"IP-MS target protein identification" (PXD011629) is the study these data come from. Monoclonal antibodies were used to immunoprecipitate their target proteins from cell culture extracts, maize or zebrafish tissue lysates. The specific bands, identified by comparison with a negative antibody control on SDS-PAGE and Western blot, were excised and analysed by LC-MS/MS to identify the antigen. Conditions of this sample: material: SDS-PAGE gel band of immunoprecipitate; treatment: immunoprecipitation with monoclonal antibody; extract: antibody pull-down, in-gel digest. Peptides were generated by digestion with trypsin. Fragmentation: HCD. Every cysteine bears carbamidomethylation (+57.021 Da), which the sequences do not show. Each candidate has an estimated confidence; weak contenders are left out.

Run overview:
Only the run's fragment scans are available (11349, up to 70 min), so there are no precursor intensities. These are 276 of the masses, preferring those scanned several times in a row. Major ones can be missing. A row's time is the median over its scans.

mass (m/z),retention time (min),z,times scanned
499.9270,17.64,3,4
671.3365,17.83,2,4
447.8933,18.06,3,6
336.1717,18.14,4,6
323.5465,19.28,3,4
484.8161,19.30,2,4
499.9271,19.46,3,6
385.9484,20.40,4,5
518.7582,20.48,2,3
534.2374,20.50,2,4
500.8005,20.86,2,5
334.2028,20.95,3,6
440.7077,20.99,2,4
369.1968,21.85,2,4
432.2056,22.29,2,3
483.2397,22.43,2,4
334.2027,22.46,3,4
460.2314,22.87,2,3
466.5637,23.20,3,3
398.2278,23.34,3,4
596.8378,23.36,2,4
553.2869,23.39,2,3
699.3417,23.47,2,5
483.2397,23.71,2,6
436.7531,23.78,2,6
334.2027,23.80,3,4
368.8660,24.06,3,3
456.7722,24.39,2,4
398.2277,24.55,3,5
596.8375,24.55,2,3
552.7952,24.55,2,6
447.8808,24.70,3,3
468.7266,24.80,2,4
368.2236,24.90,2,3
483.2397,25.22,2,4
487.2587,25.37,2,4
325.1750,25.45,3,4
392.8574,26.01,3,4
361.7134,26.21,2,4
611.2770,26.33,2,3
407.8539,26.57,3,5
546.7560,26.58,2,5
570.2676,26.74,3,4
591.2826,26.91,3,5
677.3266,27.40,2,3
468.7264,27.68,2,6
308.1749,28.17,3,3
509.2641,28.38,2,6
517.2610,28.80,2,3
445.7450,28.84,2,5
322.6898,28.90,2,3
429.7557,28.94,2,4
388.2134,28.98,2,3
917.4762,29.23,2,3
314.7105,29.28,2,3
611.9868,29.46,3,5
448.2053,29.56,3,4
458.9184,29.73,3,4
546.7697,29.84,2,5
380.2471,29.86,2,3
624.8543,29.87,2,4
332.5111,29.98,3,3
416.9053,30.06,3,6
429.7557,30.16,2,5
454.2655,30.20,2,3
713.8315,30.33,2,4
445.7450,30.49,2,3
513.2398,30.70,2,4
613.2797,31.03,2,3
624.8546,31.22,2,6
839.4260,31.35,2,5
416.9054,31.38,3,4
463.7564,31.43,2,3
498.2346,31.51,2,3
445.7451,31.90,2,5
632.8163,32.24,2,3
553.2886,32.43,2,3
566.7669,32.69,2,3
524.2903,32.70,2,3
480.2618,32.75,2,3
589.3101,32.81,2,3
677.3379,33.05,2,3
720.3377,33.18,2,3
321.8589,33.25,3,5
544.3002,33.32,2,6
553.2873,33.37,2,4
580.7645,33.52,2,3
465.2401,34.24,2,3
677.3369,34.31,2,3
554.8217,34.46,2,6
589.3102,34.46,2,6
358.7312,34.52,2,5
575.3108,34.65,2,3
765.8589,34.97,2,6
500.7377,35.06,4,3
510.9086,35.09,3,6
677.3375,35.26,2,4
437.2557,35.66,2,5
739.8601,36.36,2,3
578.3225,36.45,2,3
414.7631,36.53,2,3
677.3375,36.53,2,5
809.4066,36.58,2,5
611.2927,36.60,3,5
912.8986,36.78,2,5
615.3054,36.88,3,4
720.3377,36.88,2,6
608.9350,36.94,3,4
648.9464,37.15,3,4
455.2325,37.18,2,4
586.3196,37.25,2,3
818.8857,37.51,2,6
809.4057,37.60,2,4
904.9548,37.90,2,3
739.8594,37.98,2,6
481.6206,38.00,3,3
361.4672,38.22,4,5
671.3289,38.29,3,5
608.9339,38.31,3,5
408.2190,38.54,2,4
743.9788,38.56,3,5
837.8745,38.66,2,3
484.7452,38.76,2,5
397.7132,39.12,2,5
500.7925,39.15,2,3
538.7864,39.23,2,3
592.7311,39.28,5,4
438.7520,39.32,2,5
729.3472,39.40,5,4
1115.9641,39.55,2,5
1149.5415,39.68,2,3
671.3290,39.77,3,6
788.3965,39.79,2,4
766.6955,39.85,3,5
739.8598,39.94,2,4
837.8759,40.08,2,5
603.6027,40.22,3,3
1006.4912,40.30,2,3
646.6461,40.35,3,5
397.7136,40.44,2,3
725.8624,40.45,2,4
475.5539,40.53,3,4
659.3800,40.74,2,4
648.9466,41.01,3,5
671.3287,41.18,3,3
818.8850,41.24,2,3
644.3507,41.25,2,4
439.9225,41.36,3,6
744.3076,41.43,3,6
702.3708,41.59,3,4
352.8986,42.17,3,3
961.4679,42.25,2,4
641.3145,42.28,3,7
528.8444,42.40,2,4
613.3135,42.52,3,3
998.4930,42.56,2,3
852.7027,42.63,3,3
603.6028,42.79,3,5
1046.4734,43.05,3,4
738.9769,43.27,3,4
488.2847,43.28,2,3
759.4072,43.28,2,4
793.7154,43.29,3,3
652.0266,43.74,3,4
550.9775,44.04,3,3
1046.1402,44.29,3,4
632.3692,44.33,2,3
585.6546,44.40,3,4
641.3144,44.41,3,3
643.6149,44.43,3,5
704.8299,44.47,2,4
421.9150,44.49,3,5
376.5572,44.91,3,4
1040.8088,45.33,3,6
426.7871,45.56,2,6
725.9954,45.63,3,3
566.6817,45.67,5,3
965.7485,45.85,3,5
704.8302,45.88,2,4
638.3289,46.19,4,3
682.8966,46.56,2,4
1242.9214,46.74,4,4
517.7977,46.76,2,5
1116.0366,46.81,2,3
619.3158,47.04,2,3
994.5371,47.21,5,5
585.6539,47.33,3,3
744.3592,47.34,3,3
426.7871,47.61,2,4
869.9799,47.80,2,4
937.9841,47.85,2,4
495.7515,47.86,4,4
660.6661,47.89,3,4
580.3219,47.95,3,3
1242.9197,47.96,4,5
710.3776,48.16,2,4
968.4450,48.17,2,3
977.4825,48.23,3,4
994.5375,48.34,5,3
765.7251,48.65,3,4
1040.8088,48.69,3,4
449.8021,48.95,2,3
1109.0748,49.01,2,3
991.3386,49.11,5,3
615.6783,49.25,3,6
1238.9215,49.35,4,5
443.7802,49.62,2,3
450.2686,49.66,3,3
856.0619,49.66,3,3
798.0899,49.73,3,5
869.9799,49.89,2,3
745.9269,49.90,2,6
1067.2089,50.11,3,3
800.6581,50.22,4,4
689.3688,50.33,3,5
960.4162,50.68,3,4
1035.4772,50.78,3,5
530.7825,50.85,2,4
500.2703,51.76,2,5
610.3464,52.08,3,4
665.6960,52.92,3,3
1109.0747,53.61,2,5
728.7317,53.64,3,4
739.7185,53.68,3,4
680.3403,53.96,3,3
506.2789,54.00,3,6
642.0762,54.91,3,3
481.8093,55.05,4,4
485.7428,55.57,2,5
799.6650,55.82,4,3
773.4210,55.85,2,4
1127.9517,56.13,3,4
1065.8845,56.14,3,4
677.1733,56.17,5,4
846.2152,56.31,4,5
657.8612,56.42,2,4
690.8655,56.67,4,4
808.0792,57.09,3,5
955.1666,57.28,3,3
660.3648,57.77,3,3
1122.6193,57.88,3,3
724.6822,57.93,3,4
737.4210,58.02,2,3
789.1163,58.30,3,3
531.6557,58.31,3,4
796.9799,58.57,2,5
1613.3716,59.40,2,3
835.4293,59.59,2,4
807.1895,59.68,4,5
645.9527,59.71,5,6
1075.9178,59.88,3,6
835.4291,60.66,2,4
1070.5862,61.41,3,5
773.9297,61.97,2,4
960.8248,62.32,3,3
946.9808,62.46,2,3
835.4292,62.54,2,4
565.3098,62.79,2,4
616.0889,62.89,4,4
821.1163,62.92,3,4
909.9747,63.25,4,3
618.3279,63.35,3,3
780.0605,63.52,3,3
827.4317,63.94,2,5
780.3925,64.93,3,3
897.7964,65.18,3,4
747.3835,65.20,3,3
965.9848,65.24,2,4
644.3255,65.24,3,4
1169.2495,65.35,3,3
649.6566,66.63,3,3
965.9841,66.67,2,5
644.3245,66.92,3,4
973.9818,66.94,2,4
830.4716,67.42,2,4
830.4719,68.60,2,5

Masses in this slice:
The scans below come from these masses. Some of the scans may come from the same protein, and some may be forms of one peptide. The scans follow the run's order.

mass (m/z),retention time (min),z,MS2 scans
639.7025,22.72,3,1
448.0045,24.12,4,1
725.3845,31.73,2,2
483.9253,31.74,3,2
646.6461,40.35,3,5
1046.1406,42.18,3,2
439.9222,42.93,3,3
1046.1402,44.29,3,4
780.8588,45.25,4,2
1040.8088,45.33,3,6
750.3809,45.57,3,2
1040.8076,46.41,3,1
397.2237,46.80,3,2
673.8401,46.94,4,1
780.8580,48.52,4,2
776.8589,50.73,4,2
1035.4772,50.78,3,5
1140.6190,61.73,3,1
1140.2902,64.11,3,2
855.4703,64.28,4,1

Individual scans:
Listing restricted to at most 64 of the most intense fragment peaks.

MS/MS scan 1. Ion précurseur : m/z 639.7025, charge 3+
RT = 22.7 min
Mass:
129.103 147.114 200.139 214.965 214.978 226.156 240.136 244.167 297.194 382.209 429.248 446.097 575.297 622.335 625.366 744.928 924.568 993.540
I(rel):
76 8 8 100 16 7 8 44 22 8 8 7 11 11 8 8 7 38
Annotation: 129.10 is y1-18 | 147.11 is y1 | 226.16 is y2-18 | 240.14 is int. AAP | 244.17 is y2 | 297.19 is y3-18 | 382.21 is int. PAAAA | 429.25 is b5 | 625.37 is y7 | 744.93 is y16^2 | 924.57 is b10 | 993.54 is y11
Candidate sequences:
- KTGAAPAKAKPAEAPAAAAPK | highly likely
From: Dihydrolipoyllysine-residue succinyltransferase component of 2-oxoglutarate dehydrogenase complex, mitochondrial (DLST, P36957, Homo sapiens)

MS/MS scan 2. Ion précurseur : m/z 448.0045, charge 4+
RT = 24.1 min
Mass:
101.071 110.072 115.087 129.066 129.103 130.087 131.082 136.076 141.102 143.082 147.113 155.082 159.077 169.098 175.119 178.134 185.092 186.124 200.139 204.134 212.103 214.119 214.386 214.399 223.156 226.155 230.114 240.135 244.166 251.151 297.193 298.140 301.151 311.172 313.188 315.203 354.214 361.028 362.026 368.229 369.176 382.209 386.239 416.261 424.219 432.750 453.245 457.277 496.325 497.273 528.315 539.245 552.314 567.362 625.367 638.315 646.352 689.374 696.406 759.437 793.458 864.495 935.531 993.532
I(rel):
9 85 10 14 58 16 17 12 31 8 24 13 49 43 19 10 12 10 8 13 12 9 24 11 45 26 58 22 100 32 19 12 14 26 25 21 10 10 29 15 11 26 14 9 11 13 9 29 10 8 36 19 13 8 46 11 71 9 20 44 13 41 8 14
Relative to scan 1, this peptide measures about 128.10 Da lighter. The peaks in common include that scan's y1, y2, y7 and y11. Moved by the same mass: scan 1's b5 to 301.15 (b4 here).
Annotation: 129.10 is y1-18 | 130.09 is y1-17 | 131.08 is a2 | 147.11 is y1 | 159.08 is b2 | 212.10 is b3-18 | 214.12 is int. AAA | 226.16 is y2-18 | 230.11 is b3 | 240.14 is int. AAP | 244.17 is y2 | 297.19 is y3-18 | 298.14 is int. PAE | 301.15 is b4 | 311.17 is int. AAPA | 313.19 is y7^2 | 315.20 is y3 | 368.23 is y4-18 | 369.18 is int. PAEA | 382.21 is int. PAAAA | 386.24 is y4 | 457.28 is y5 | 496.33 is int. PAKAK | 497.27 is y11^2 | 528.32 is y6 | 552.31 is y12-18^2 | 625.37 is y7 | 696.41 is y8 | 993.53 is y11
Candidate sequences:
- TGAAPAKAKPAEAPAAAAPK | almost certain
From: Dihydrolipoyllysine-residue succinyltransferase component of 2-oxoglutarate dehydrogenase complex, mitochondrial (DLST, P36957, Homo sapiens)

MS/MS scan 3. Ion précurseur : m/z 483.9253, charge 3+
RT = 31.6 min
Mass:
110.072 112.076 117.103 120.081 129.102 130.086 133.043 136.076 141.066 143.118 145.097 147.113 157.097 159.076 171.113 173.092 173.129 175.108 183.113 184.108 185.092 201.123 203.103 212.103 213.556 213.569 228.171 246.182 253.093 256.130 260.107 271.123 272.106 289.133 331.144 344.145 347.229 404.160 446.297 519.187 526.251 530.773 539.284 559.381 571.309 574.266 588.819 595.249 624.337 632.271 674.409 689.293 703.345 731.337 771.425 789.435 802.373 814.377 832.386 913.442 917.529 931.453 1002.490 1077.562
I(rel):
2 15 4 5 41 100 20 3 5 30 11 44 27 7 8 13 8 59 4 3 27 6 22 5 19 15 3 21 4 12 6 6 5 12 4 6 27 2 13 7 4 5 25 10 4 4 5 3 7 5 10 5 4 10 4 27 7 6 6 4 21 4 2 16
Annotation: 129.10 is y1-18 | 130.09 is y1-17 | 133.04 is Imm-C(cam) | 143.12 is int. AV-28 | 145.10 is int. TA-28 | 147.11 is y1 | 171.11 is int. AV | 173.09 is int. TA | 173.13 is int. VT-28 | 175.11 is a2 | 183.11 is int. VT-18 | 185.09 is b2-18 | 201.12 is int. VT | 203.10 is b2 | 228.17 is y2-18 | 246.18 is y2 | 256.13 is b3-18 | 260.11 is int. VC | 289.13 is int. CK | 331.14 is int. AVC | 344.15 is int. DDL | 347.23 is y3 | 404.16 is int. CKD | 446.30 is y4 | 519.19 is int. CKDD | 530.77 is y9-17^2 | 539.28 is y9^2 | 559.38 is y5 | 588.82 is y10^2 | 624.34 is y11^2 | 674.41 is y6 | 771.43 is y7-18 | 789.44 is y7 | 917.53 is y8 | 1077.56 is y9
Candidate sequences:
- TTAVCKDDLVTVK | almost certain
From: Dihydrolipoyllysine-residue succinyltransferase component of 2-oxoglutarate dehydrogenase complex, mitochondrial (DLST, P36957, Homo sapiens)

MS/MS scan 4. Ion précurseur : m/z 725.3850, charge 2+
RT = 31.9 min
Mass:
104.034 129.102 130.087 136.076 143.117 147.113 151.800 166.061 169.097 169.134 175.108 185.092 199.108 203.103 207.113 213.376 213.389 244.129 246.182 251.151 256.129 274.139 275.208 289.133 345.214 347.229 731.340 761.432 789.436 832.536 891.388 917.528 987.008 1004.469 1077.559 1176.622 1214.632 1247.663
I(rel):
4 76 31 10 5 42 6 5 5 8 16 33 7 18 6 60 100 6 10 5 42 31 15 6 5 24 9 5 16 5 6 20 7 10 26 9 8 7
Same neutral mass as scan 3, in a different charge state and at about the same time. Recurring here: that scan's b2, y1, y2, y3, y7, y8 and y9.
Annotation: 129.10 is y1-18 | 130.09 is y1-17 | 147.11 is y1 | 175.11 is a2 | 185.09 is b2-18 | 203.10 is b2 | 244.13 is int. KD | 246.18 is y2 | 256.13 is b3-18 | 274.14 is b3 | 289.13 is int. CK | 347.23 is y3 | 789.44 is y7 | 891.39 is b8 | 917.53 is y8 | 1004.47 is b9 | 1077.56 is y9 | 1176.62 is y10 | 1247.66 is y11
Candidate sequences:
- TTAVCKDDLVTVK | almost certain
From: Dihydrolipoyllysine-residue succinyltransferase component of 2-oxoglutarate dehydrogenase complex, mitochondrial (DLST, P36957, Homo sapiens)

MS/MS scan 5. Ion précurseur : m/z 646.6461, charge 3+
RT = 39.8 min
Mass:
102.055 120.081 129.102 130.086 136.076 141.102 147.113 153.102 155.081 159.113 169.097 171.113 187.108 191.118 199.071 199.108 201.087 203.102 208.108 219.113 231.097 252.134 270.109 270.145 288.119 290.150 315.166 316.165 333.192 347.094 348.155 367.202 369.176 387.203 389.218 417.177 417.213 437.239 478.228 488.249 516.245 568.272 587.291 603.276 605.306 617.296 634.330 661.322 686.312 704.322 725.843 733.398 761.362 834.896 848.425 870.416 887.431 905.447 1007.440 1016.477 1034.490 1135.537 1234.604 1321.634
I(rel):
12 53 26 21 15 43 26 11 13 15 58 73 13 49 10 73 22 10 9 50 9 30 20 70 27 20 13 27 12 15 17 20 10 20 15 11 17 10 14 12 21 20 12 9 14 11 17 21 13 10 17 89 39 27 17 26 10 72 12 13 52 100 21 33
Annotation: 102.06 is Imm-E | 120.08 is Imm-F | 129.10 is y1-18 | 130.09 is y1-17 | 141.10 is int. PA-28 | 147.11 is y1 | 159.11 is int. SV-28 | 169.10 is int. PA | 171.11 is a2 | 187.11 is int. SV | 191.12 is int. AF-28 | 199.11 is b2 | 201.09 is int. AE | 203.10 is int. TE-28 | 219.11 is int. AF | 231.10 is int. TE | 252.13 is b3-18 | 270.11 is int. AES-18 | 270.15 is b3 | 288.12 is int. AES | 290.15 is int. AFA | 316.17 is int. PAF | 348.16 is int. FAE | 367.20 is y5^2 | 387.20 is int. PAFA | 389.22 is a4 | 417.21 is b4 | 478.23 is y3 | 488.25 is b5 | 516.25 is int. PAFAE | 568.27 is y9^2 | 587.29 is int. VRW[+15.9949]E | 603.28 is int. PAFAES | 617.30 is b6 | 634.33 is y4 | 661.32 is y11^2 | 686.31 is b7-18 | 704.32 is b7 | 725.84 is y12^2 | 733.40 is y5 | 761.36 is y13^2 | 834.90 is y14^2 | 848.43 is y6 | 870.42 is y15^2 | 887.43 is y7-18 | 905.45 is y7 | 1016.48 is y8-18 | 1034.49 is y8 | 1135.54 is y9 | 1234.60 is y10 | 1321.63 is y11
Candidate sequences:
- TPAFAESVTEGDVRW[+15.9949]EK | more likely than not
From: Dihydrolipoyllysine-residue succinyltransferase component of 2-oxoglutarate dehydrogenase complex, mitochondrial (DLST, P36957, Homo sapiens), if the peptide is right

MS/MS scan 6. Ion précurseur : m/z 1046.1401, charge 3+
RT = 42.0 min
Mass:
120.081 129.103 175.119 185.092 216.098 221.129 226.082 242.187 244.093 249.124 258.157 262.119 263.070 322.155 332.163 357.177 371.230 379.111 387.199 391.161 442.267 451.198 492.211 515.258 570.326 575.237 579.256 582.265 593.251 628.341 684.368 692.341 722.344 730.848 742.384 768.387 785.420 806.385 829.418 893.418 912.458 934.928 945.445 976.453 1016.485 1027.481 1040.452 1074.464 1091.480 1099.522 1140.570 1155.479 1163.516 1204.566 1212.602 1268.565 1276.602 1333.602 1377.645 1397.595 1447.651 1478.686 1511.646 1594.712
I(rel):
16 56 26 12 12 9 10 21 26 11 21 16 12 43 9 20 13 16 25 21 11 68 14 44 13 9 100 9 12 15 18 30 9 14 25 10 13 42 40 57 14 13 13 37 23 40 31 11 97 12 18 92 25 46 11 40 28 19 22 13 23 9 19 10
Annotation: 120.08 is Imm-F | 175.12 is y1 | 242.19 is b2 | 332.16 is int. AM[+15.9949]L | 357.18 is int. NEI | 371.23 is b3 | 379.11 is int. CAM[+15.9949] | 391.16 is int. FNE | 442.27 is b4 | 492.21 is int. TFNE | 570.33 is b5 | 582.27 is b10^2 | 684.37 is b6 | 730.85 is b13-18^2 | 768.39 is b7-17 | 785.42 is b7 | 934.93 is b16^2 | 945.45 is b8 | 1016.49 is b9 | 1040.45 is y8 | 1099.52 is b10-64 | 1155.48 is y9 | 1163.52 is b10 | 1212.60 is b11-64 | 1268.57 is y10 | 1276.60 is b11 | 1377.65 is b12 | 1397.60 is y11 | 1478.69 is b13 | 1511.65 is y12
Candidate sequences:
- LKEAQNTCAM[+15.9949]LTTFNEIDM[+31.9898]SNIQEMR | about even
- LKEAQNTCAM[+15.9949]LTTFNEIDMSNIQEM[+31.9898]R | less likely
From: Dihydrolipoyllysine-residue succinyltransferase component of 2-oxoglutarate dehydrogenase complex, mitochondrial (DLST, P36957, Homo sapiens)

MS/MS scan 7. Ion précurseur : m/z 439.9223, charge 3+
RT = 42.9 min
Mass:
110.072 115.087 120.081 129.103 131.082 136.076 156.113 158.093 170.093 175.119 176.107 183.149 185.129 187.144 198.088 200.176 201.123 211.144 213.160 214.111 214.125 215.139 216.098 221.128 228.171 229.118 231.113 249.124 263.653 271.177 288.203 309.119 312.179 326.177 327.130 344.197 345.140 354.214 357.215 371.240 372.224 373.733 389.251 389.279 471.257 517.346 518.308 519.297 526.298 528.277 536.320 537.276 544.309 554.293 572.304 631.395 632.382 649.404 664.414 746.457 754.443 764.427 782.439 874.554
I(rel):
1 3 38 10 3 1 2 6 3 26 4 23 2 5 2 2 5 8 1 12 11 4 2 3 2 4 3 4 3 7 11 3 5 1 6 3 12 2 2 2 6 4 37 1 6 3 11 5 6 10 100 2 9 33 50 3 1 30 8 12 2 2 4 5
Annotation: 120.08 is Imm-F | 158.09 is y1-17 | 175.12 is y1 | 187.14 is int. TL-28 | 198.09 is int. GGT-18 | 200.18 is a2 | 201.12 is int. VE-28 | 211.14 is b2-17 | 215.14 is int. TL | 216.10 is int. GGT | 221.13 is int. FT-28 | 228.17 is b2 | 229.12 is int. VE | 231.11 is int. FT-18 | 249.12 is int. FT | 271.18 is y2-17 | 288.20 is y2 | 326.18 is b7-18^2 | 345.14 is int. EGGT | 357.22 is b3 | 371.24 is y3-18 | 372.22 is y3-17 | 373.73 is y6^2 | 389.25 is y3 | 471.26 is b5 | 518.31 is y4-18 | 519.30 is y4-17 | 536.32 is y4 | 544.31 is a6 | 554.29 is b6-18 | 572.30 is b6 | 631.40 is y5-18 | 632.38 is y5-17 | 649.40 is y5 | 746.46 is y6 | 754.44 is a8 | 764.43 is b8-18 | 782.44 is b8
Candidate sequences:
- KVEGGTPLFTLR | almost certain
From: Dihydrolipoyllysine-residue succinyltransferase component of 2-oxoglutarate dehydrogenase complex, mitochondrial (DLST, P36957, Homo sapiens)

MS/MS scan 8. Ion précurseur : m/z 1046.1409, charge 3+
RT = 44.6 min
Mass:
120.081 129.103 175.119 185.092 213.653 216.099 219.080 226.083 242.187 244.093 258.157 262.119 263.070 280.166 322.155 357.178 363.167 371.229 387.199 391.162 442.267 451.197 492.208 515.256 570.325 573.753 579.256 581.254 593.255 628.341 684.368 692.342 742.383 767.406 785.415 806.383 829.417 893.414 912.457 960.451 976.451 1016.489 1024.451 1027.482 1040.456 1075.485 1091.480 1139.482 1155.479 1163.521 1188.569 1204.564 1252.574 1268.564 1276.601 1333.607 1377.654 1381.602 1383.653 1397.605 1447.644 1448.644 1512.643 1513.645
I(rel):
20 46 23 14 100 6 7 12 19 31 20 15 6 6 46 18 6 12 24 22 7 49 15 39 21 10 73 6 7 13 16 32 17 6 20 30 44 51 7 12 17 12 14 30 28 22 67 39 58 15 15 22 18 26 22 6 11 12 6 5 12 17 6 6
Annotation: 120.08 is Imm-F | 175.12 is y1 | 242.19 is b2 | 357.18 is int. NEI | 363.17 is int. TFN | 371.23 is b3 | 391.16 is int. FNE | 442.27 is b4 | 492.21 is int. TFNE | 570.33 is b5 | 573.75 is b10-17^2 | 684.37 is b6 | 767.41 is b7-18 | 785.42 is b7 | 1016.49 is b9 | 1040.46 is y8 | 1155.48 is y9 | 1163.52 is b10 | 1268.56 is y10 | 1276.60 is b11 | 1377.65 is b12 | 1397.61 is y11
Candidate sequences:
- LKEAQNTCAM[+15.9949]LTTFNEIDM[+31.9898]SNIQEMR | about even
- LKEAQNTCAM[+15.9949]LTTFNEIDMSNIQEM[+31.9898]R | less likely
From: Dihydrolipoyllysine-residue succinyltransferase component of 2-oxoglutarate dehydrogenase complex, mitochondrial (DLST, P36957, Homo sapiens)

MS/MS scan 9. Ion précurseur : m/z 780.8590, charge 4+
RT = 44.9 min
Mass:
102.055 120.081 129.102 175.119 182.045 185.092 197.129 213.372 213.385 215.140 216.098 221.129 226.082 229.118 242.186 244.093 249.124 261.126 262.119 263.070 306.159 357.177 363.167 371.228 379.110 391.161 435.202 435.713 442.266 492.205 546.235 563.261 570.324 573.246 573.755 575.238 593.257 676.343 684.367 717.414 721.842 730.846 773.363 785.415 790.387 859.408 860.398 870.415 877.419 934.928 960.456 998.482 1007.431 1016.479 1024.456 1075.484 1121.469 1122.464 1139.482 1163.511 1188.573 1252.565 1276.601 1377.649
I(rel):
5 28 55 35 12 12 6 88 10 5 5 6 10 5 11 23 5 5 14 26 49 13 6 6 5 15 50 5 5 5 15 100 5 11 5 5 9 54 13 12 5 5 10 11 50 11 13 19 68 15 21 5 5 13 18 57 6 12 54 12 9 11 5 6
Annotation: 102.06 is Imm-E | 120.08 is Imm-F | 175.12 is y1 | 197.13 is int. LT-18 | 215.14 is int. LT | 216.10 is int. NT | 221.13 is int. TF-28 | 226.08 is int. NE-18 | 229.12 is int. ID | 242.19 is b2 | 244.09 is int. NE | 249.12 is int. TF | 261.13 is int. M[+15.9949]L | 262.12 is int. FN | 263.07 is int. DM[+15.9949] | 306.16 is y2 | 357.18 is int. NEI | 363.17 is int. TFN | 371.23 is b3 | 379.11 is int. CAM[+15.9949] | 391.16 is int. FNE | 435.20 is y3 | 442.27 is b4 | 492.21 is int. TFNE | 546.24 is y4-17 | 563.26 is y4 | 570.32 is b5 | 676.34 is y5 | 684.37 is b6 | 730.85 is b13-18^2 | 773.36 is y6-17 | 785.42 is b7 | 790.39 is y6 | 859.41 is y7-18 | 860.40 is y7-17 | 870.42 is b15^2 | 877.42 is y7 | 934.93 is b16^2 | 960.46 is y8-64 | 1007.43 is y8-17 | 1016.48 is b9 | 1024.46 is y8 | 1075.48 is y9-64 | 1121.47 is y9-18 | 1122.46 is y9-17 | 1139.48 is y9 | 1163.51 is b10 | 1188.57 is y10-64 | 1252.57 is y10 | 1276.60 is b11 | 1377.65 is b12
Candidate sequences:
- LKEAQNTCAM[+15.9949]LTTFNEIDM[+15.9949]SNIQEMR | highly likely
From: Dihydrolipoyllysine-residue succinyltransferase component of 2-oxoglutarate dehydrogenase complex, mitochondrial (DLST, P36957, Homo sapiens)

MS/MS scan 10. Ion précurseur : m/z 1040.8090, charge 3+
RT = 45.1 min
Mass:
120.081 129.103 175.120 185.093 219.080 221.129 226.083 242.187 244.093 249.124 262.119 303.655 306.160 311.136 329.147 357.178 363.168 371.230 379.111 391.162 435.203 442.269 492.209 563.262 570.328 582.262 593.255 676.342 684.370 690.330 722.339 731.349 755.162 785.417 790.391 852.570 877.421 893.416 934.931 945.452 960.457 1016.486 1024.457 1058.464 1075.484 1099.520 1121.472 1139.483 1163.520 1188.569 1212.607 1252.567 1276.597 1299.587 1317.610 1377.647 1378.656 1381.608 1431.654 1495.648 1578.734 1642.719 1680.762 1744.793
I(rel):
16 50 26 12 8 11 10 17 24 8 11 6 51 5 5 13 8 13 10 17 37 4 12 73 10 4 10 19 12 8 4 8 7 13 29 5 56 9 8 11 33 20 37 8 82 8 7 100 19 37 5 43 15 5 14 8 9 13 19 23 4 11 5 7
Same neutral mass as scan 9, in a different charge state and at about the same time. Recurring here: scan 9's y3, y4, y5, y6, y7, y8, y9 and y10.
Annotation: 120.08 is Imm-F | 175.12 is y1 | 219.08 is int. AM[+15.9949] | 221.13 is int. TF-28 | 226.08 is int. NE-18 | 242.19 is b2 | 244.09 is int. NE | 249.12 is int. TF | 262.12 is int. FN | 306.16 is y2 | 311.14 is int. EAQ-18 | 329.15 is int. EAQ | 357.18 is int. NEI | 363.17 is int. TFN | 371.23 is b3 | 379.11 is int. CAM[+15.9949] | 391.16 is int. FNE | 435.20 is y3 | 442.27 is b4 | 492.21 is int. TFNE | 563.26 is y4 | 570.33 is b5 | 582.26 is b10^2 | 676.34 is y5 | 684.37 is b6 | 785.42 is b7 | 790.39 is y6 | 877.42 is y7 | 934.93 is b16^2 | 945.45 is b8 | 960.46 is y8-64 | 1016.49 is b9 | 1024.46 is y8 | 1075.48 is y9-64 | 1099.52 is b10-64 | 1121.47 is y9-18 | 1139.48 is y9 | 1163.52 is b10 | 1188.57 is y10-64 | 1212.61 is b11-64 | 1252.57 is y10 | 1276.60 is b11 | 1317.61 is y11-64 | 1377.65 is b12 | 1378.66 is b12+i | 1381.61 is y11 | 1431.65 is y12-64 | 1495.65 is y12 | 1578.73 is y13-64 | 1642.72 is y13
Candidate sequences:
- LKEAQNTCAM[+15.9949]LTTFNEIDM[+15.9949]SNIQEMR | almost certain
From: Dihydrolipoyllysine-residue succinyltransferase component of 2-oxoglutarate dehydrogenase complex, mitochondrial (DLST, P36957, Homo sapiens)

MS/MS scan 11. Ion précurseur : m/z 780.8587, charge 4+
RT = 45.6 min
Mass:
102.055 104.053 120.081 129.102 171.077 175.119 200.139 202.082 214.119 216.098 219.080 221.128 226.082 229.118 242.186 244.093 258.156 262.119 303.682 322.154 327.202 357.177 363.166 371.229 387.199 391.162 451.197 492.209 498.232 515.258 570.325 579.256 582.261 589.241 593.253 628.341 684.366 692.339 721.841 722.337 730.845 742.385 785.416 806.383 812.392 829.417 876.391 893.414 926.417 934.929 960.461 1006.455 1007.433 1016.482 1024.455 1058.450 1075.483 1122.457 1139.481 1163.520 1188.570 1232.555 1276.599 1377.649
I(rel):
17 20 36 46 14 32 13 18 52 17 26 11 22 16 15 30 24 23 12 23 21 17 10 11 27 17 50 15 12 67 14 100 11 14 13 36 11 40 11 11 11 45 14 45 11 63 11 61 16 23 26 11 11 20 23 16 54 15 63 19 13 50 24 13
Same neutral mass as scan 10, at another charge and at about the same time. A modification may sit on another residue here, which would move the fragments between the two sites. Shared peaks include that scan's b10, b10^2, b11, b12, b16^2, y1, y8 and y9.
Annotation: 102.06 is Imm-E | 104.05 is Imm-M | 120.08 is Imm-F | 175.12 is y1 | 202.08 is int. SN | 216.10 is int. NT | 219.08 is int. AM[+15.9949] | 226.08 is int. NE-18 | 229.12 is int. ID | 242.19 is b2 | 244.09 is int. NE | 258.16 is y2-64 | 262.12 is int. FN | 322.15 is y2 | 357.18 is int. NEI | 363.17 is int. TFN | 371.23 is b3 | 387.20 is y3-64 | 391.16 is int. FNE | 451.20 is y3 | 492.21 is int. TFNE | 515.26 is y4-64 | 570.33 is b5 | 579.26 is y4 | 582.26 is b10^2 | 628.34 is y5-64 | 684.37 is b6 | 692.34 is y5 | 730.85 is b13-18^2 | 742.39 is y6-64 | 785.42 is b7 | 806.38 is y6 | 829.42 is y7-64 | 876.39 is y7-17 | 893.41 is y7 | 926.42 is b16-17^2 | 934.93 is b16^2 | 960.46 is y8-64 | 1007.43 is y8-17 | 1016.48 is b9 | 1024.46 is y8 | 1075.48 is y9-64 | 1122.46 is y9-17 | 1139.48 is y9 | 1163.52 is b10 | 1188.57 is y10-64 | 1276.60 is b11 | 1377.65 is b12
Candidate sequences:
- LKEAQNTCAM[+15.9949]LTTFNEIDMSNIQEM[+15.9949]R | almost certain
From: Dihydrolipoyllysine-residue succinyltransferase component of 2-oxoglutarate dehydrogenase complex, mitochondrial (DLST, P36957, Homo sapiens)

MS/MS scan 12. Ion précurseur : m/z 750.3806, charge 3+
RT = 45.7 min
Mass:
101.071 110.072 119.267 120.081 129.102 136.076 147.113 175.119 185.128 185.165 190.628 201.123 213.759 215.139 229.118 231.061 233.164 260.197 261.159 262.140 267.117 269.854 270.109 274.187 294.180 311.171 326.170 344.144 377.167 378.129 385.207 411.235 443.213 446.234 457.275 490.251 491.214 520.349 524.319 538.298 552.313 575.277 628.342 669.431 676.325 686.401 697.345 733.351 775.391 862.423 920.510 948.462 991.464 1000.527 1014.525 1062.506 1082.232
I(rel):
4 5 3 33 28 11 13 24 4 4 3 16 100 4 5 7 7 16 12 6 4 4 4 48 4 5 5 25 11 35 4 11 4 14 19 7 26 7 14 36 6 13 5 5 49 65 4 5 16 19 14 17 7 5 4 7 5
Annotation: 120.08 is Imm-F | 175.12 is y1 | 231.06 is b2 | 274.19 is y2 | 344.14 is b3 | 443.21 is b4 | 446.23 is y4 | 575.28 is y5 | 676.33 is y6 | 775.39 is y7 | 862.42 is y8 | 991.46 is y9 | 1062.51 is y10
Candidate sequences:
- DDLVTVKTPAFAESVTEGDVR | almost certain
From: Dihydrolipoyllysine-residue succinyltransferase component of 2-oxoglutarate dehydrogenase complex, mitochondrial (DLST, P36957, Homo sapiens)

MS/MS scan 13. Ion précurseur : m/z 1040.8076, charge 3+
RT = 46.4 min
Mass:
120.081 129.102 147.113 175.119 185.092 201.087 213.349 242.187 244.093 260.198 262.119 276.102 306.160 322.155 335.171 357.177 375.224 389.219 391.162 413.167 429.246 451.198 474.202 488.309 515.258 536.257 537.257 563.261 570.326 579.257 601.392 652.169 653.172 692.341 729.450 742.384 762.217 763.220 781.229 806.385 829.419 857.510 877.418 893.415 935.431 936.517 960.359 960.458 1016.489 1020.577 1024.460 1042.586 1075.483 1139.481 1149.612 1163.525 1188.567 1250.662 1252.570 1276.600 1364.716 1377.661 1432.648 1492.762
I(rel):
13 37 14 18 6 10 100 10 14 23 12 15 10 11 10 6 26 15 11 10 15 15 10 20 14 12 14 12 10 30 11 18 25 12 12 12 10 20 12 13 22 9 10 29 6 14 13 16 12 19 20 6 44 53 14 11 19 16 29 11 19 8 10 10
The same precursor as scan 10. A modification may sit on another residue here, which would move the fragments between the two sites. Shared peaks include scan 10's b9, b10, b11, b12, y1, y8, y9 and y10.
Annotation: 120.08 is Imm-F | 175.12 is y1 | 242.19 is b2 | 322.16 is y2 | 357.18 is int. NEI | 391.16 is int. FNE | 451.20 is y3 | 515.26 is y4-64 | 570.33 is b5 | 579.26 is y4 | 692.34 is y5 | 742.38 is y6-64 | 806.39 is y6 | 829.42 is y7-64 | 893.42 is y7 | 960.46 is y8-64 | 1016.49 is b9 | 1024.46 is y8 | 1075.48 is y9-64 | 1139.48 is y9 | 1163.53 is b10 | 1188.57 is y10-64 | 1252.57 is y10 | 1276.60 is b11 | 1377.66 is b12
Candidate sequences:
- LKEAQNTCAM[+15.9949]LTTFNEIDMSNIQEM[+15.9949]R | almost certain
From: Dihydrolipoyllysine-residue succinyltransferase component of 2-oxoglutarate dehydrogenase complex, mitochondrial (DLST, P36957, Homo sapiens)

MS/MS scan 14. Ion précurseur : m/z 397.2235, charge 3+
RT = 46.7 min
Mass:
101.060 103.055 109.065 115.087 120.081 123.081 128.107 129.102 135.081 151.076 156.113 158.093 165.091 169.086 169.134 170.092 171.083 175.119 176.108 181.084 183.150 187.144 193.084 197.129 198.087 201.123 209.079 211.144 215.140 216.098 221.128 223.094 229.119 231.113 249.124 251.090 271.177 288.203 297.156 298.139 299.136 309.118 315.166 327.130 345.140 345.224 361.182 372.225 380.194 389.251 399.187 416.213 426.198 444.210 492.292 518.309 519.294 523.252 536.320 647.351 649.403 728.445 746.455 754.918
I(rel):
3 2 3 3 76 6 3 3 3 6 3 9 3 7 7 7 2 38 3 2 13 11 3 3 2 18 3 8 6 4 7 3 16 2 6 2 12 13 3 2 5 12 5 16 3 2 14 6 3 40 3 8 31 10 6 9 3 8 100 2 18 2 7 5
Relative to scan 7, the neutral mass is about 128.10 Da lighter. The peaks in common include scan 7's y1, y2, y3, y4, y5 and y6. Shifted by that mass: that scan's b3 to 229.12 (b2 here), b6 to 444.21 (b5 here).
Annotation: 120.08 is Imm-F | 158.09 is y1-17 | 175.12 is y1 | 183.15 is int. PL-28 | 187.14 is int. TL-28 | 197.13 is int. TL-18 | 198.09 is int. GGT-18 | 201.12 is a2 | 211.14 is int. PL | 215.14 is int. TL | 216.10 is int. GGT | 221.13 is int. FT-28 | 229.12 is b2 | 231.11 is int. FT-18 | 249.12 is int. FT | 271.18 is y2-17 | 288.20 is y2 | 345.14 is int. EGGT | 372.23 is y3-17 | 389.25 is y3 | 416.21 is a5 | 426.20 is b5-18 | 444.21 is b5 | 518.31 is y4-18 | 519.29 is y4-17 | 523.25 is b6-18 | 536.32 is y4 | 649.40 is y5 | 728.45 is y6-18 | 746.46 is y6
Candidate sequences:
- VEGGTPLFTLR | almost certain
From: Dihydrolipoyllysine-residue succinyltransferase component of 2-oxoglutarate dehydrogenase complex, mitochondrial (DLST, P36957, Homo sapiens)

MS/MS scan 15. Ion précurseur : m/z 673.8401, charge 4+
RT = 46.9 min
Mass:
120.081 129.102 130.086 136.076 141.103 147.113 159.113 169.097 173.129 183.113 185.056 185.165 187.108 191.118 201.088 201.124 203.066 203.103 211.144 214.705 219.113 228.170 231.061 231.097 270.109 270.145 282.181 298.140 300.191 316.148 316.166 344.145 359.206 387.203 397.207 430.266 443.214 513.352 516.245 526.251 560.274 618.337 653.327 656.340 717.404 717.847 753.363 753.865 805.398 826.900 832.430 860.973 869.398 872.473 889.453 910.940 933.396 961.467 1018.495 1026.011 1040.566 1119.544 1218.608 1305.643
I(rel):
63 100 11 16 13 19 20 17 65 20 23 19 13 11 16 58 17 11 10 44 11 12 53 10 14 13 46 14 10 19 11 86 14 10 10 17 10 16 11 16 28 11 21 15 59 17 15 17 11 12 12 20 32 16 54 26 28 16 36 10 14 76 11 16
Compared with scan 12, the neutral mass is about 443.21 Da heavier. The peaks in common include that scan's b2, b3 and b4. Moved by the same mass: scan 12's y1 to 618.34 (y4 here), y2 to 717.40 (y5 here), y4 to 889.45 (y7 here), y5 to 1018.50 (y8 here), y6 to 1119.54 (y9 here).
Annotation: 120.08 is Imm-F | 129.10 is y1-18 | 130.09 is y1-17 | 141.10 is int. PA-28 | 147.11 is y1 | 159.11 is int. SV-28 | 169.10 is int. PA | 173.13 is int. VT-28 | 183.11 is int. VT-18 | 187.11 is int. SV | 191.12 is int. AF-28 | 201.09 is int. AE | 201.12 is int. VT | 203.07 is a2 | 203.10 is int. TE-28 | 219.11 is int. AF | 228.17 is int. VK | 231.06 is b2 | 231.10 is int. TE | 270.15 is int. TPA | 282.18 is int. VTV-18 | 300.19 is int. VTV | 316.15 is a3 | 316.17 is int. PAF | 344.15 is b3 | 359.21 is y5^2 | 387.20 is int. PAFA | 430.27 is int. TVKT | 443.21 is b4 | 516.25 is int. PAFAE | 526.25 is b5-18 | 560.27 is y9^2 | 618.34 is y4 | 653.33 is y11^2 | 717.40 is y5 | 717.85 is y12^2 | 753.36 is y13^2 | 753.87 is y13^2+i | 826.90 is y14^2 | 832.43 is y6 | 872.47 is b8 | 889.45 is y7 | 910.94 is y16^2 | 961.47 is y17^2 | 1018.50 is y8 | 1040.57 is b10 | 1119.54 is y9 | 1218.61 is y10 | 1305.64 is y11
Candidate sequences:
- DDLVTVKTPAFAESVTEGDVRWEK | almost certain
From: Dihydrolipoyllysine-residue succinyltransferase component of 2-oxoglutarate dehydrogenase complex, mitochondrial (DLST, P36957, Homo sapiens)

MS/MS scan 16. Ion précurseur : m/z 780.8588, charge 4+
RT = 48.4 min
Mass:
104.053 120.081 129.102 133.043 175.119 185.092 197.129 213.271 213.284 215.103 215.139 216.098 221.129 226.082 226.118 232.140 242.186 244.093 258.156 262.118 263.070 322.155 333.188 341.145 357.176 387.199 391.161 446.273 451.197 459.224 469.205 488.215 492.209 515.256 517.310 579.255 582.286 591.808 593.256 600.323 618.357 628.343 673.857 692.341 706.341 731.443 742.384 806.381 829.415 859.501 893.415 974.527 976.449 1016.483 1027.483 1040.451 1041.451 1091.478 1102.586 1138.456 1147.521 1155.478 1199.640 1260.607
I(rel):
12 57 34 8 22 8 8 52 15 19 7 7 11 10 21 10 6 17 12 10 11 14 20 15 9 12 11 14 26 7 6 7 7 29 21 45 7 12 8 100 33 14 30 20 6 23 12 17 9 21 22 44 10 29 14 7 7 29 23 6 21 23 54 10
Same precursor as scan 11, but 3 min later. A modification may sit on another residue here, which would move the fragments between the two sites. Recurring here: scan 11's b9, y1, y2, y3, y4, y5, y6 and y7.
Annotation: 104.05 is Imm-M | 120.08 is Imm-F | 133.04 is Imm-C(cam) | 175.12 is y1 | 242.19 is b2 | 258.16 is y2-64 | 322.16 is y2 | 357.18 is int. NEI | 387.20 is y3-64 | 391.16 is int. FNE | 451.20 is y3 | 492.21 is int. TFNE | 515.26 is y4-64 | 579.26 is y4 | 628.34 is y5-64 | 692.34 is y5 | 742.38 is y6-64 | 806.38 is y6 | 829.42 is y7-64 | 893.42 is y7 | 976.45 is y8-64 | 1016.48 is b9 | 1040.45 is y8 | 1041.45 is y8+i | 1091.48 is y9-64 | 1138.46 is y9-17 | 1147.52 is b10 | 1155.48 is y9 | 1260.61 is b11
Candidate sequences:
- LKEAQNTCAMLTTFNEIDM[+15.9949]SNIQEM[+15.9949]R | almost certain
From: Dihydrolipoyllysine-residue succinyltransferase component of 2-oxoglutarate dehydrogenase complex, mitochondrial (DLST, P36957, Homo sapiens)

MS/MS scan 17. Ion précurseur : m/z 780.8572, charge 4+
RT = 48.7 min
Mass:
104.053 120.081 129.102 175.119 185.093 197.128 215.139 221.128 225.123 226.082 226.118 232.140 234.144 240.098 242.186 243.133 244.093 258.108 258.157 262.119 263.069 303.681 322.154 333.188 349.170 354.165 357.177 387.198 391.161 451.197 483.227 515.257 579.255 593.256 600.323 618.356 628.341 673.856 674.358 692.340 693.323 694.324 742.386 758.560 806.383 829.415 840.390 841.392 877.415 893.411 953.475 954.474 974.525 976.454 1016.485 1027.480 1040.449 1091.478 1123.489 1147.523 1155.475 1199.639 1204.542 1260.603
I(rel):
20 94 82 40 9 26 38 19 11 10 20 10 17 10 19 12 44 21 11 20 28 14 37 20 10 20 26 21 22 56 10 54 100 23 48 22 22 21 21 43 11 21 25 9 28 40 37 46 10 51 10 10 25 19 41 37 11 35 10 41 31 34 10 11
Same neutral mass as scan 13, at another charge, but 2 min later. A modification may sit on another residue here, which would move the fragments between the two sites. The peaks in common include scan 13's b9, y1, y2, y3, y4, y5, y6 and y7.
Annotation: 104.05 is Imm-M | 120.08 is Imm-F | 175.12 is y1 | 242.19 is b2 | 258.16 is y2-64 | 322.15 is y2 | 357.18 is int. NEI | 387.20 is y3-64 | 391.16 is int. FNE | 451.20 is y3 | 515.26 is y4-64 | 579.26 is y4 | 628.34 is y5-64 | 692.34 is y5 | 742.39 is y6-64 | 806.38 is y6 | 829.42 is y7-64 | 893.41 is y7 | 976.45 is y8-64 | 1016.49 is b9 | 1040.45 is y8 | 1091.48 is y9-64 | 1147.52 is b10 | 1155.48 is y9 | 1260.60 is b11
Candidate sequences:
- LKEAQNTCAMLTTFNEIDM[+15.9949]SNIQEM[+15.9949]R | almost certain
From: Dihydrolipoyllysine-residue succinyltransferase component of 2-oxoglutarate dehydrogenase complex, mitochondrial (DLST, P36957, Homo sapiens)

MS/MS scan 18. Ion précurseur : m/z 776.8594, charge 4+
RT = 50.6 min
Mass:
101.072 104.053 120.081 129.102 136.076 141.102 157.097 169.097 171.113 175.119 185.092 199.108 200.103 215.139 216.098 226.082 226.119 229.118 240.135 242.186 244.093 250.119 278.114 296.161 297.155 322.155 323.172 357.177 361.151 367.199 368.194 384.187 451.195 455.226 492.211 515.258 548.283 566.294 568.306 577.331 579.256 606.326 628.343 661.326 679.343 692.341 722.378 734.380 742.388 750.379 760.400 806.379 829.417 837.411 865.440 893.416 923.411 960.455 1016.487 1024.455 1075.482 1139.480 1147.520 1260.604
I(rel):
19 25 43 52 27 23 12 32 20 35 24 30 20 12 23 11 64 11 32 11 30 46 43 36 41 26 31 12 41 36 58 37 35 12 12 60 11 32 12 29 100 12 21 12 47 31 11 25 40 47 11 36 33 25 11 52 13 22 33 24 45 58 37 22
Against scan 17, this peptide measures about 15.99 Da lighter. Recurring here: that scan's b11, y1, y2, y3, y4, y5, y6 and y7. Moved by the same mass: scan 17's y8 to 1024.46, y9 to 1139.48.
Annotation: 101.07 is Imm-Q | 104.05 is Imm-M | 120.08 is Imm-F | 175.12 is y1 | 242.19 is b2 | 322.16 is y2 | 357.18 is int. NEI | 451.20 is y3 | 492.21 is int. TFNE | 515.26 is y4-64 | 579.26 is y4 | 628.34 is y5-64 | 692.34 is y5 | 742.39 is y6-64 | 806.38 is y6 | 829.42 is y7-64 | 893.42 is y7 | 960.46 is y8-64 | 1016.49 is b9 | 1024.46 is y8 | 1075.48 is y9-64 | 1139.48 is y9 | 1147.52 is b10 | 1260.60 is b11
Candidate sequences:
- LKEAQNTCAMLTTFNEIDMSNIQEM[+15.9949]R | almost certain
From: Dihydrolipoyllysine-residue succinyltransferase component of 2-oxoglutarate dehydrogenase complex, mitochondrial (DLST, P36957, Homo sapiens)

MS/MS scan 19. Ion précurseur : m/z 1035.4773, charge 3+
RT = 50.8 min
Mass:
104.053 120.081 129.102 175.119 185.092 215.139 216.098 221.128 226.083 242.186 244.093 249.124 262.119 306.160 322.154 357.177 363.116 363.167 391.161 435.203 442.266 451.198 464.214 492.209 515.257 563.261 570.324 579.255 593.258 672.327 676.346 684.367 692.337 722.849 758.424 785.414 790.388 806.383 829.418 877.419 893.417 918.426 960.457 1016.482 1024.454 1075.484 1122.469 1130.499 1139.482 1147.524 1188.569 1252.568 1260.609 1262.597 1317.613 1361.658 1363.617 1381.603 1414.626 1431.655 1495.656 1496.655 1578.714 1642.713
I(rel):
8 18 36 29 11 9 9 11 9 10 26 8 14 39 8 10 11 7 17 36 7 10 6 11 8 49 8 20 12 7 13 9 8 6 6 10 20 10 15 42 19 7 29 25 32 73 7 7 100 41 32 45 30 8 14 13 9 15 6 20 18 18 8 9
The same neutral mass as scan 18, in a different charge state and at about the same time. A modification may sit on another residue here, which would move the fragments between the two sites. Recurring here: scan 18's b2, b9, b10, b11, y1, y8 and y9.
Annotation: 104.05 is Imm-M | 120.08 is Imm-F | 175.12 is y1 | 215.14 is int. LT | 216.10 is int. NT | 221.13 is int. TF-28 | 226.08 is int. NE-18 | 242.19 is b2 | 244.09 is int. NE | 249.12 is int. TF | 262.12 is int. FN | 306.16 is y2 | 357.18 is int. NEI | 363.12 is int. CAM | 363.17 is int. TFN | 391.16 is int. FNE | 435.20 is y3 | 442.27 is b4 | 464.21 is int. TTFN | 492.21 is int. TFNE | 563.26 is y4 | 570.32 is b5 | 672.33 is b12-18^2 | 676.35 is y5 | 684.37 is b6 | 722.85 is b13-18^2 | 785.41 is b7 | 790.39 is y6 | 877.42 is y7 | 918.43 is b16-17^2 | 960.46 is y8-64 | 1016.48 is b9 | 1024.45 is y8 | 1075.48 is y9-64 | 1130.50 is b10-17 | 1139.48 is y9 | 1147.52 is b10 | 1188.57 is y10-64 | 1252.57 is y10 | 1260.61 is b11 | 1317.61 is y11-64 | 1361.66 is b12 | 1381.60 is y11 | 1431.66 is y12-64 | 1495.66 is y12 | 1496.66 is y12+i | 1578.71 is y13-64 | 1642.71 is y13
Candidate sequences:
- LKEAQNTCAMLTTFNEIDM[+15.9949]SNIQEMR | highly likely
- LKEAQNTCAMLTTFNEIDMSNIQEM[+15.9949]R | less likely
From: Dihydrolipoyllysine-residue succinyltransferase component of 2-oxoglutarate dehydrogenase complex, mitochondrial (DLST, P36957, Homo sapiens)

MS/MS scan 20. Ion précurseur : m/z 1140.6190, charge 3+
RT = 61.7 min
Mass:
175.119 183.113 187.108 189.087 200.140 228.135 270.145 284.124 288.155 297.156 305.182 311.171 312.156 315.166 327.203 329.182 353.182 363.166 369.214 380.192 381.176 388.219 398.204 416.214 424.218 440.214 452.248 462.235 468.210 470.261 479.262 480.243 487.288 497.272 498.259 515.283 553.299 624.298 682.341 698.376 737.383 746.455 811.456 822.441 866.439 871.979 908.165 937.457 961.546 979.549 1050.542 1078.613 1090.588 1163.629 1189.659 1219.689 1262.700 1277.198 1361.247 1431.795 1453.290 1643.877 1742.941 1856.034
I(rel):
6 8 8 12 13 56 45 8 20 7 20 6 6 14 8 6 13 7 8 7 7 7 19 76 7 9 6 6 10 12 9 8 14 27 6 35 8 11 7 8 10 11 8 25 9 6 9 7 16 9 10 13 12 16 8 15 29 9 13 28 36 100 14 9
Annotation: 175.12 is y1 | 187.11 is int. SV | 189.09 is b2 | 200.14 is int. VQ-28 | 228.14 is int. VQ | 270.15 is b3-18 | 284.12 is int. PAN[+0.9840] | 288.16 is b3 | 297.16 is int. SVQ-18 | 312.16 is int. VPD | 315.17 is int. SVQ | 327.20 is int. VQV | 353.18 is int. PSPA | 369.21 is int. GTPL | 388.22 is a4 | 398.20 is b4-18 | 416.21 is b4 | 440.21 is int. PAN[+0.9840]GV | 468.21 is int. PSPAN[+0.9840] | 487.29 is a5 | 497.27 is b5-18 | 498.26 is b5-17 | 515.28 is b5 | 553.30 is int. PAN[+0.9840]GVI | 682.34 is b7-17 | 746.46 is y6 | 822.44 is y16^2 | 871.98 is y17^2 | 961.55 is y9 | 1090.59 is y10 | 1189.66 is y11 | 1219.69 is y24^2 | 1277.20 is y25^2 | 1361.25 is y27^2 | 1431.80 is y14 | 1453.29 is y29^2 | 1643.88 is y16 | 1742.94 is y17 | 1856.03 is y18
Candidate sequences:
- TSVQVPSPAN[+0.9840]GVIEALLVPDGGKVEGGTPLFTLR | highly likely
From: Dihydrolipoyllysine-residue succinyltransferase component of 2-oxoglutarate dehydrogenase complex, mitochondrial (DLST, P36957, Homo sapiens)

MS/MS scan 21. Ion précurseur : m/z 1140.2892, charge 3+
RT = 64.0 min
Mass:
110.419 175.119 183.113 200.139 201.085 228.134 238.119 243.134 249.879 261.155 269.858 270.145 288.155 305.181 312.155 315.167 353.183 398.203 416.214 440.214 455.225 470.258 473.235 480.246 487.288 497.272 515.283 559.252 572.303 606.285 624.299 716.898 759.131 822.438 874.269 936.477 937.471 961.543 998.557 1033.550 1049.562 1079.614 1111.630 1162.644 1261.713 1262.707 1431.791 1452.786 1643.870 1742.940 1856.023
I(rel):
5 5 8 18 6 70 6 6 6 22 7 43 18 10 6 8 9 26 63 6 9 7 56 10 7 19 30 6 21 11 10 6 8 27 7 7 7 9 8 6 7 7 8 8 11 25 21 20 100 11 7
Compared with scan 20, the neutral mass is about 0.99 Da lighter. The peaks in common include that scan's b5, y1, y9, y14, y16, y16^2, y17 and y18. Moved by the same mass, divided by the ion's charge: scan 20's y29^2 to 1452.79.
Annotation: 175.12 is y1 | 200.14 is int. VQ-28 | 201.09 is int. EA | 228.13 is int. VQ | 243.13 is int. IE | 270.15 is b3-18 | 288.16 is b3 | 312.16 is int. VPD | 315.17 is int. SVQ | 353.18 is int. PSPA | 398.20 is b4-18 | 416.21 is b4 | 455.23 is int. PDGGK | 487.29 is a5 | 497.27 is b5-18 | 515.28 is b5 | 822.44 is y16^2 | 961.54 is y9 | 1431.79 is y14 | 1452.79 is y29^2 | 1643.87 is y16 | 1742.94 is y17 | 1856.02 is y18
Candidate sequences:
- TSVQVPSPANGVIEALLVPDGGKVEGGTPLFTLR | highly likely
From: Dihydrolipoyllysine-residue succinyltransferase component of 2-oxoglutarate dehydrogenase complex, mitochondrial (DLST, P36957, Homo sapiens)

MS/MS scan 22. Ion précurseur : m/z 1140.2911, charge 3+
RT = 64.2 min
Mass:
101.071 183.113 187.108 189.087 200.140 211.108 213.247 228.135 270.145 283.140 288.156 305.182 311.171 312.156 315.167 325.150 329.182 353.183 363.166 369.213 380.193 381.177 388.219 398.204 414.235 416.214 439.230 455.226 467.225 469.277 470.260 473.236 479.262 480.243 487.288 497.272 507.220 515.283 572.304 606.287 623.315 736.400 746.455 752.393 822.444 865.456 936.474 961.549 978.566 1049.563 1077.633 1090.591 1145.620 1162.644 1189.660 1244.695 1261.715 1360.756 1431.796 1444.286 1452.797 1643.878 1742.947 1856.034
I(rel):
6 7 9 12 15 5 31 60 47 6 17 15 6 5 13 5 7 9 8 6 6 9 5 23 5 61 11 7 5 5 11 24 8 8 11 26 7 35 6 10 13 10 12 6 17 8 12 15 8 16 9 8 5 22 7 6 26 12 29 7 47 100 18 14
The same precursor as scan 21 and at about the same time. The peaks in common include scan 21's b5, y9, y14, y16, y16^2, y17, y18 and y29^2.
Annotation: 101.07 is Imm-Q | 187.11 is int. SV | 189.09 is b2 | 200.14 is int. VQ-28 | 228.14 is int. VQ | 270.15 is b3-18 | 283.14 is int. PAN | 288.16 is b3 | 312.16 is int. VPD | 315.17 is int. SVQ | 353.18 is int. PSPA | 369.21 is int. GTPL | 388.22 is a4 | 398.20 is b4-18 | 414.24 is int. SVQV | 416.21 is b4 | 439.23 is int. PANGV | 455.23 is int. PDGGK | 467.23 is int. PSPAN | 487.29 is a5 | 497.27 is b5-18 | 515.28 is b5 | 746.46 is y6 | 822.44 is y16^2 | 961.55 is y9 | 1090.59 is y10 | 1189.66 is y11 | 1360.76 is y27^2 | 1431.80 is y14 | 1444.29 is y29-17^2 | 1452.80 is y29^2 | 1643.88 is y16 | 1742.95 is y17 | 1856.03 is y18
Candidate sequences:
- TSVQVPSPANGVIEALLVPDGGKVEGGTPLFTLR | highly likely
From: Dihydrolipoyllysine-residue succinyltransferase component of 2-oxoglutarate dehydrogenase complex, mitochondrial (DLST, P36957, Homo sapiens)

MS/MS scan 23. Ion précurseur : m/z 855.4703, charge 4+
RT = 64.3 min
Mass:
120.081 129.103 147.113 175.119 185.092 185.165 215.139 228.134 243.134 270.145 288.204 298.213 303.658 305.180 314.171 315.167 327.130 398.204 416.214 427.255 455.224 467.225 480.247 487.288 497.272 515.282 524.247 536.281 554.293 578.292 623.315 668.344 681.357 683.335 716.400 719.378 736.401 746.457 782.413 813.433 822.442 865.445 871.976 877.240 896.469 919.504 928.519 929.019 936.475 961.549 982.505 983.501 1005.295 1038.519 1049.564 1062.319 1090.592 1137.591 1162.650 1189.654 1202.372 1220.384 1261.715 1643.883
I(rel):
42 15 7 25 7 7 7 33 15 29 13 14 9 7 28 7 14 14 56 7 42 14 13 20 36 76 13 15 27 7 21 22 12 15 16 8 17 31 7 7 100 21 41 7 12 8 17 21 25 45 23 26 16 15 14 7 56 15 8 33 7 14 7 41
Same neutral mass as scan 22, at another charge and at about the same time. Shared peaks include that scan's b4, b5, y6, y9, y10, y11, y16 and y16^2.
Annotation: 120.08 is Imm-F | 175.12 is y1 | 185.09 is int. PS | 215.14 is int. TL | 228.13 is int. VQ | 243.13 is int. IE | 270.15 is b3-18 | 288.20 is y2 | 298.21 is int. ALL | 314.17 is int. IEA | 315.17 is int. SVQ | 327.13 is int. PDGG | 398.20 is b4-18 | 416.21 is b4 | 427.26 is int. IEAL | 455.22 is int. PDGGK | 467.23 is int. PSPAN | 487.29 is a5 | 497.27 is b5-18 | 515.28 is b5 | 524.25 is int. PSPANG | 554.29 is int. PDGGKV | 681.36 is b7-18 | 716.40 is y14^2 | 746.46 is y6 | 813.43 is y16-18^2 | 822.44 is y16^2 | 871.98 is y17^2 | 928.52 is y18^2 | 929.02 is y18^2+i | 961.55 is y9 | 1038.52 is b11 | 1090.59 is y10 | 1137.59 is b12 | 1189.65 is y11 | 1643.88 is y16
Candidate sequences:
- TSVQVPSPANGVIEALLVPDGGKVEGGTPLFTLR | highly likely
From: Dihydrolipoyllysine-residue succinyltransferase component of 2-oxoglutarate dehydrogenase complex, mitochondrial (DLST, P36957, Homo sapiens)

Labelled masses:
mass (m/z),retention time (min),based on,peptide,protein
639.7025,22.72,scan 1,KTGAAPAKAKPAEAPAAAAPK,DLST
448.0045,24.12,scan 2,TGAAPAKAKPAEAPAAAAPK,DLST
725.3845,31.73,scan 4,TTAVCKDDLVTVK,DLST
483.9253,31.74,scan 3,TTAVCKDDLVTVK,DLST
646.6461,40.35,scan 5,TPAFAESVTEGDVRW[+15.9949]EK (uncertain),"DLST, if the peptide is right"
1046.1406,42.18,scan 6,LKEAQNTCAM[+15.9949]LTTFNEIDM[+31.9898]SNIQEMR (site uncertain),DLST
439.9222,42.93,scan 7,KVEGGTPLFTLR,DLST
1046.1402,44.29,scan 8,LKEAQNTCAM[+15.9949]LTTFNEIDM[+31.9898]SNIQEMR (site uncertain),DLST
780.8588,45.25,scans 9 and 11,LKEAQNTCAM[+15.9949]LTTFNEIDMSNIQEM[+15.9949]R,DLST
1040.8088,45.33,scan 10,LKEAQNTCAM[+15.9949]LTTFNEIDM[+15.9949]SNIQEMR,DLST
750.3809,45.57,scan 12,DDLVTVKTPAFAESVTEGDVR,DLST
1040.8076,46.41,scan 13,LKEAQNTCAM[+15.9949]LTTFNEIDMSNIQEM[+15.9949]R,DLST
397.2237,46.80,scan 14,VEGGTPLFTLR,DLST
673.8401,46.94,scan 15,DDLVTVKTPAFAESVTEGDVRWEK,DLST
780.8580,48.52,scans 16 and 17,LKEAQNTCAMLTTFNEIDM[+15.9949]SNIQEM[+15.9949]R,DLST
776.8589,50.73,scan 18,LKEAQNTCAMLTTFNEIDMSNIQEM[+15.9949]R,DLST
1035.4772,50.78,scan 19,LKEAQNTCAMLTTFNEIDM[+15.9949]SNIQEMR (site uncertain),DLST
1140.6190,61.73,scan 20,TSVQVPSPAN[+0.9840]GVIEALLVPDGGKVEGGTPLFTLR,DLST
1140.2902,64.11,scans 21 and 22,TSVQVPSPANGVIEALLVPDGGKVEGGTPLFTLR,DLST
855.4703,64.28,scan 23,TSVQVPSPANGVIEALLVPDGGKVEGGTPLFTLR,DLST

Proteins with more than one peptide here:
- Scans 1, 2, 3, 4, 6, 7, 8, 9, 10, 11, 12, 13, 14, 15, 16, 17, 18, 19, 20, 21, 22 and 23: 9 peptides of Dihydrolipoyllysine-residue succinyltransferase component of 2-oxoglutarate dehydrogenase complex, mitochondrial (DLST, P36957, Homo sapiens). These scans cover residues 62-91, 111-165 and 238-263 of its 453 residues. Scan 5 may belong here too.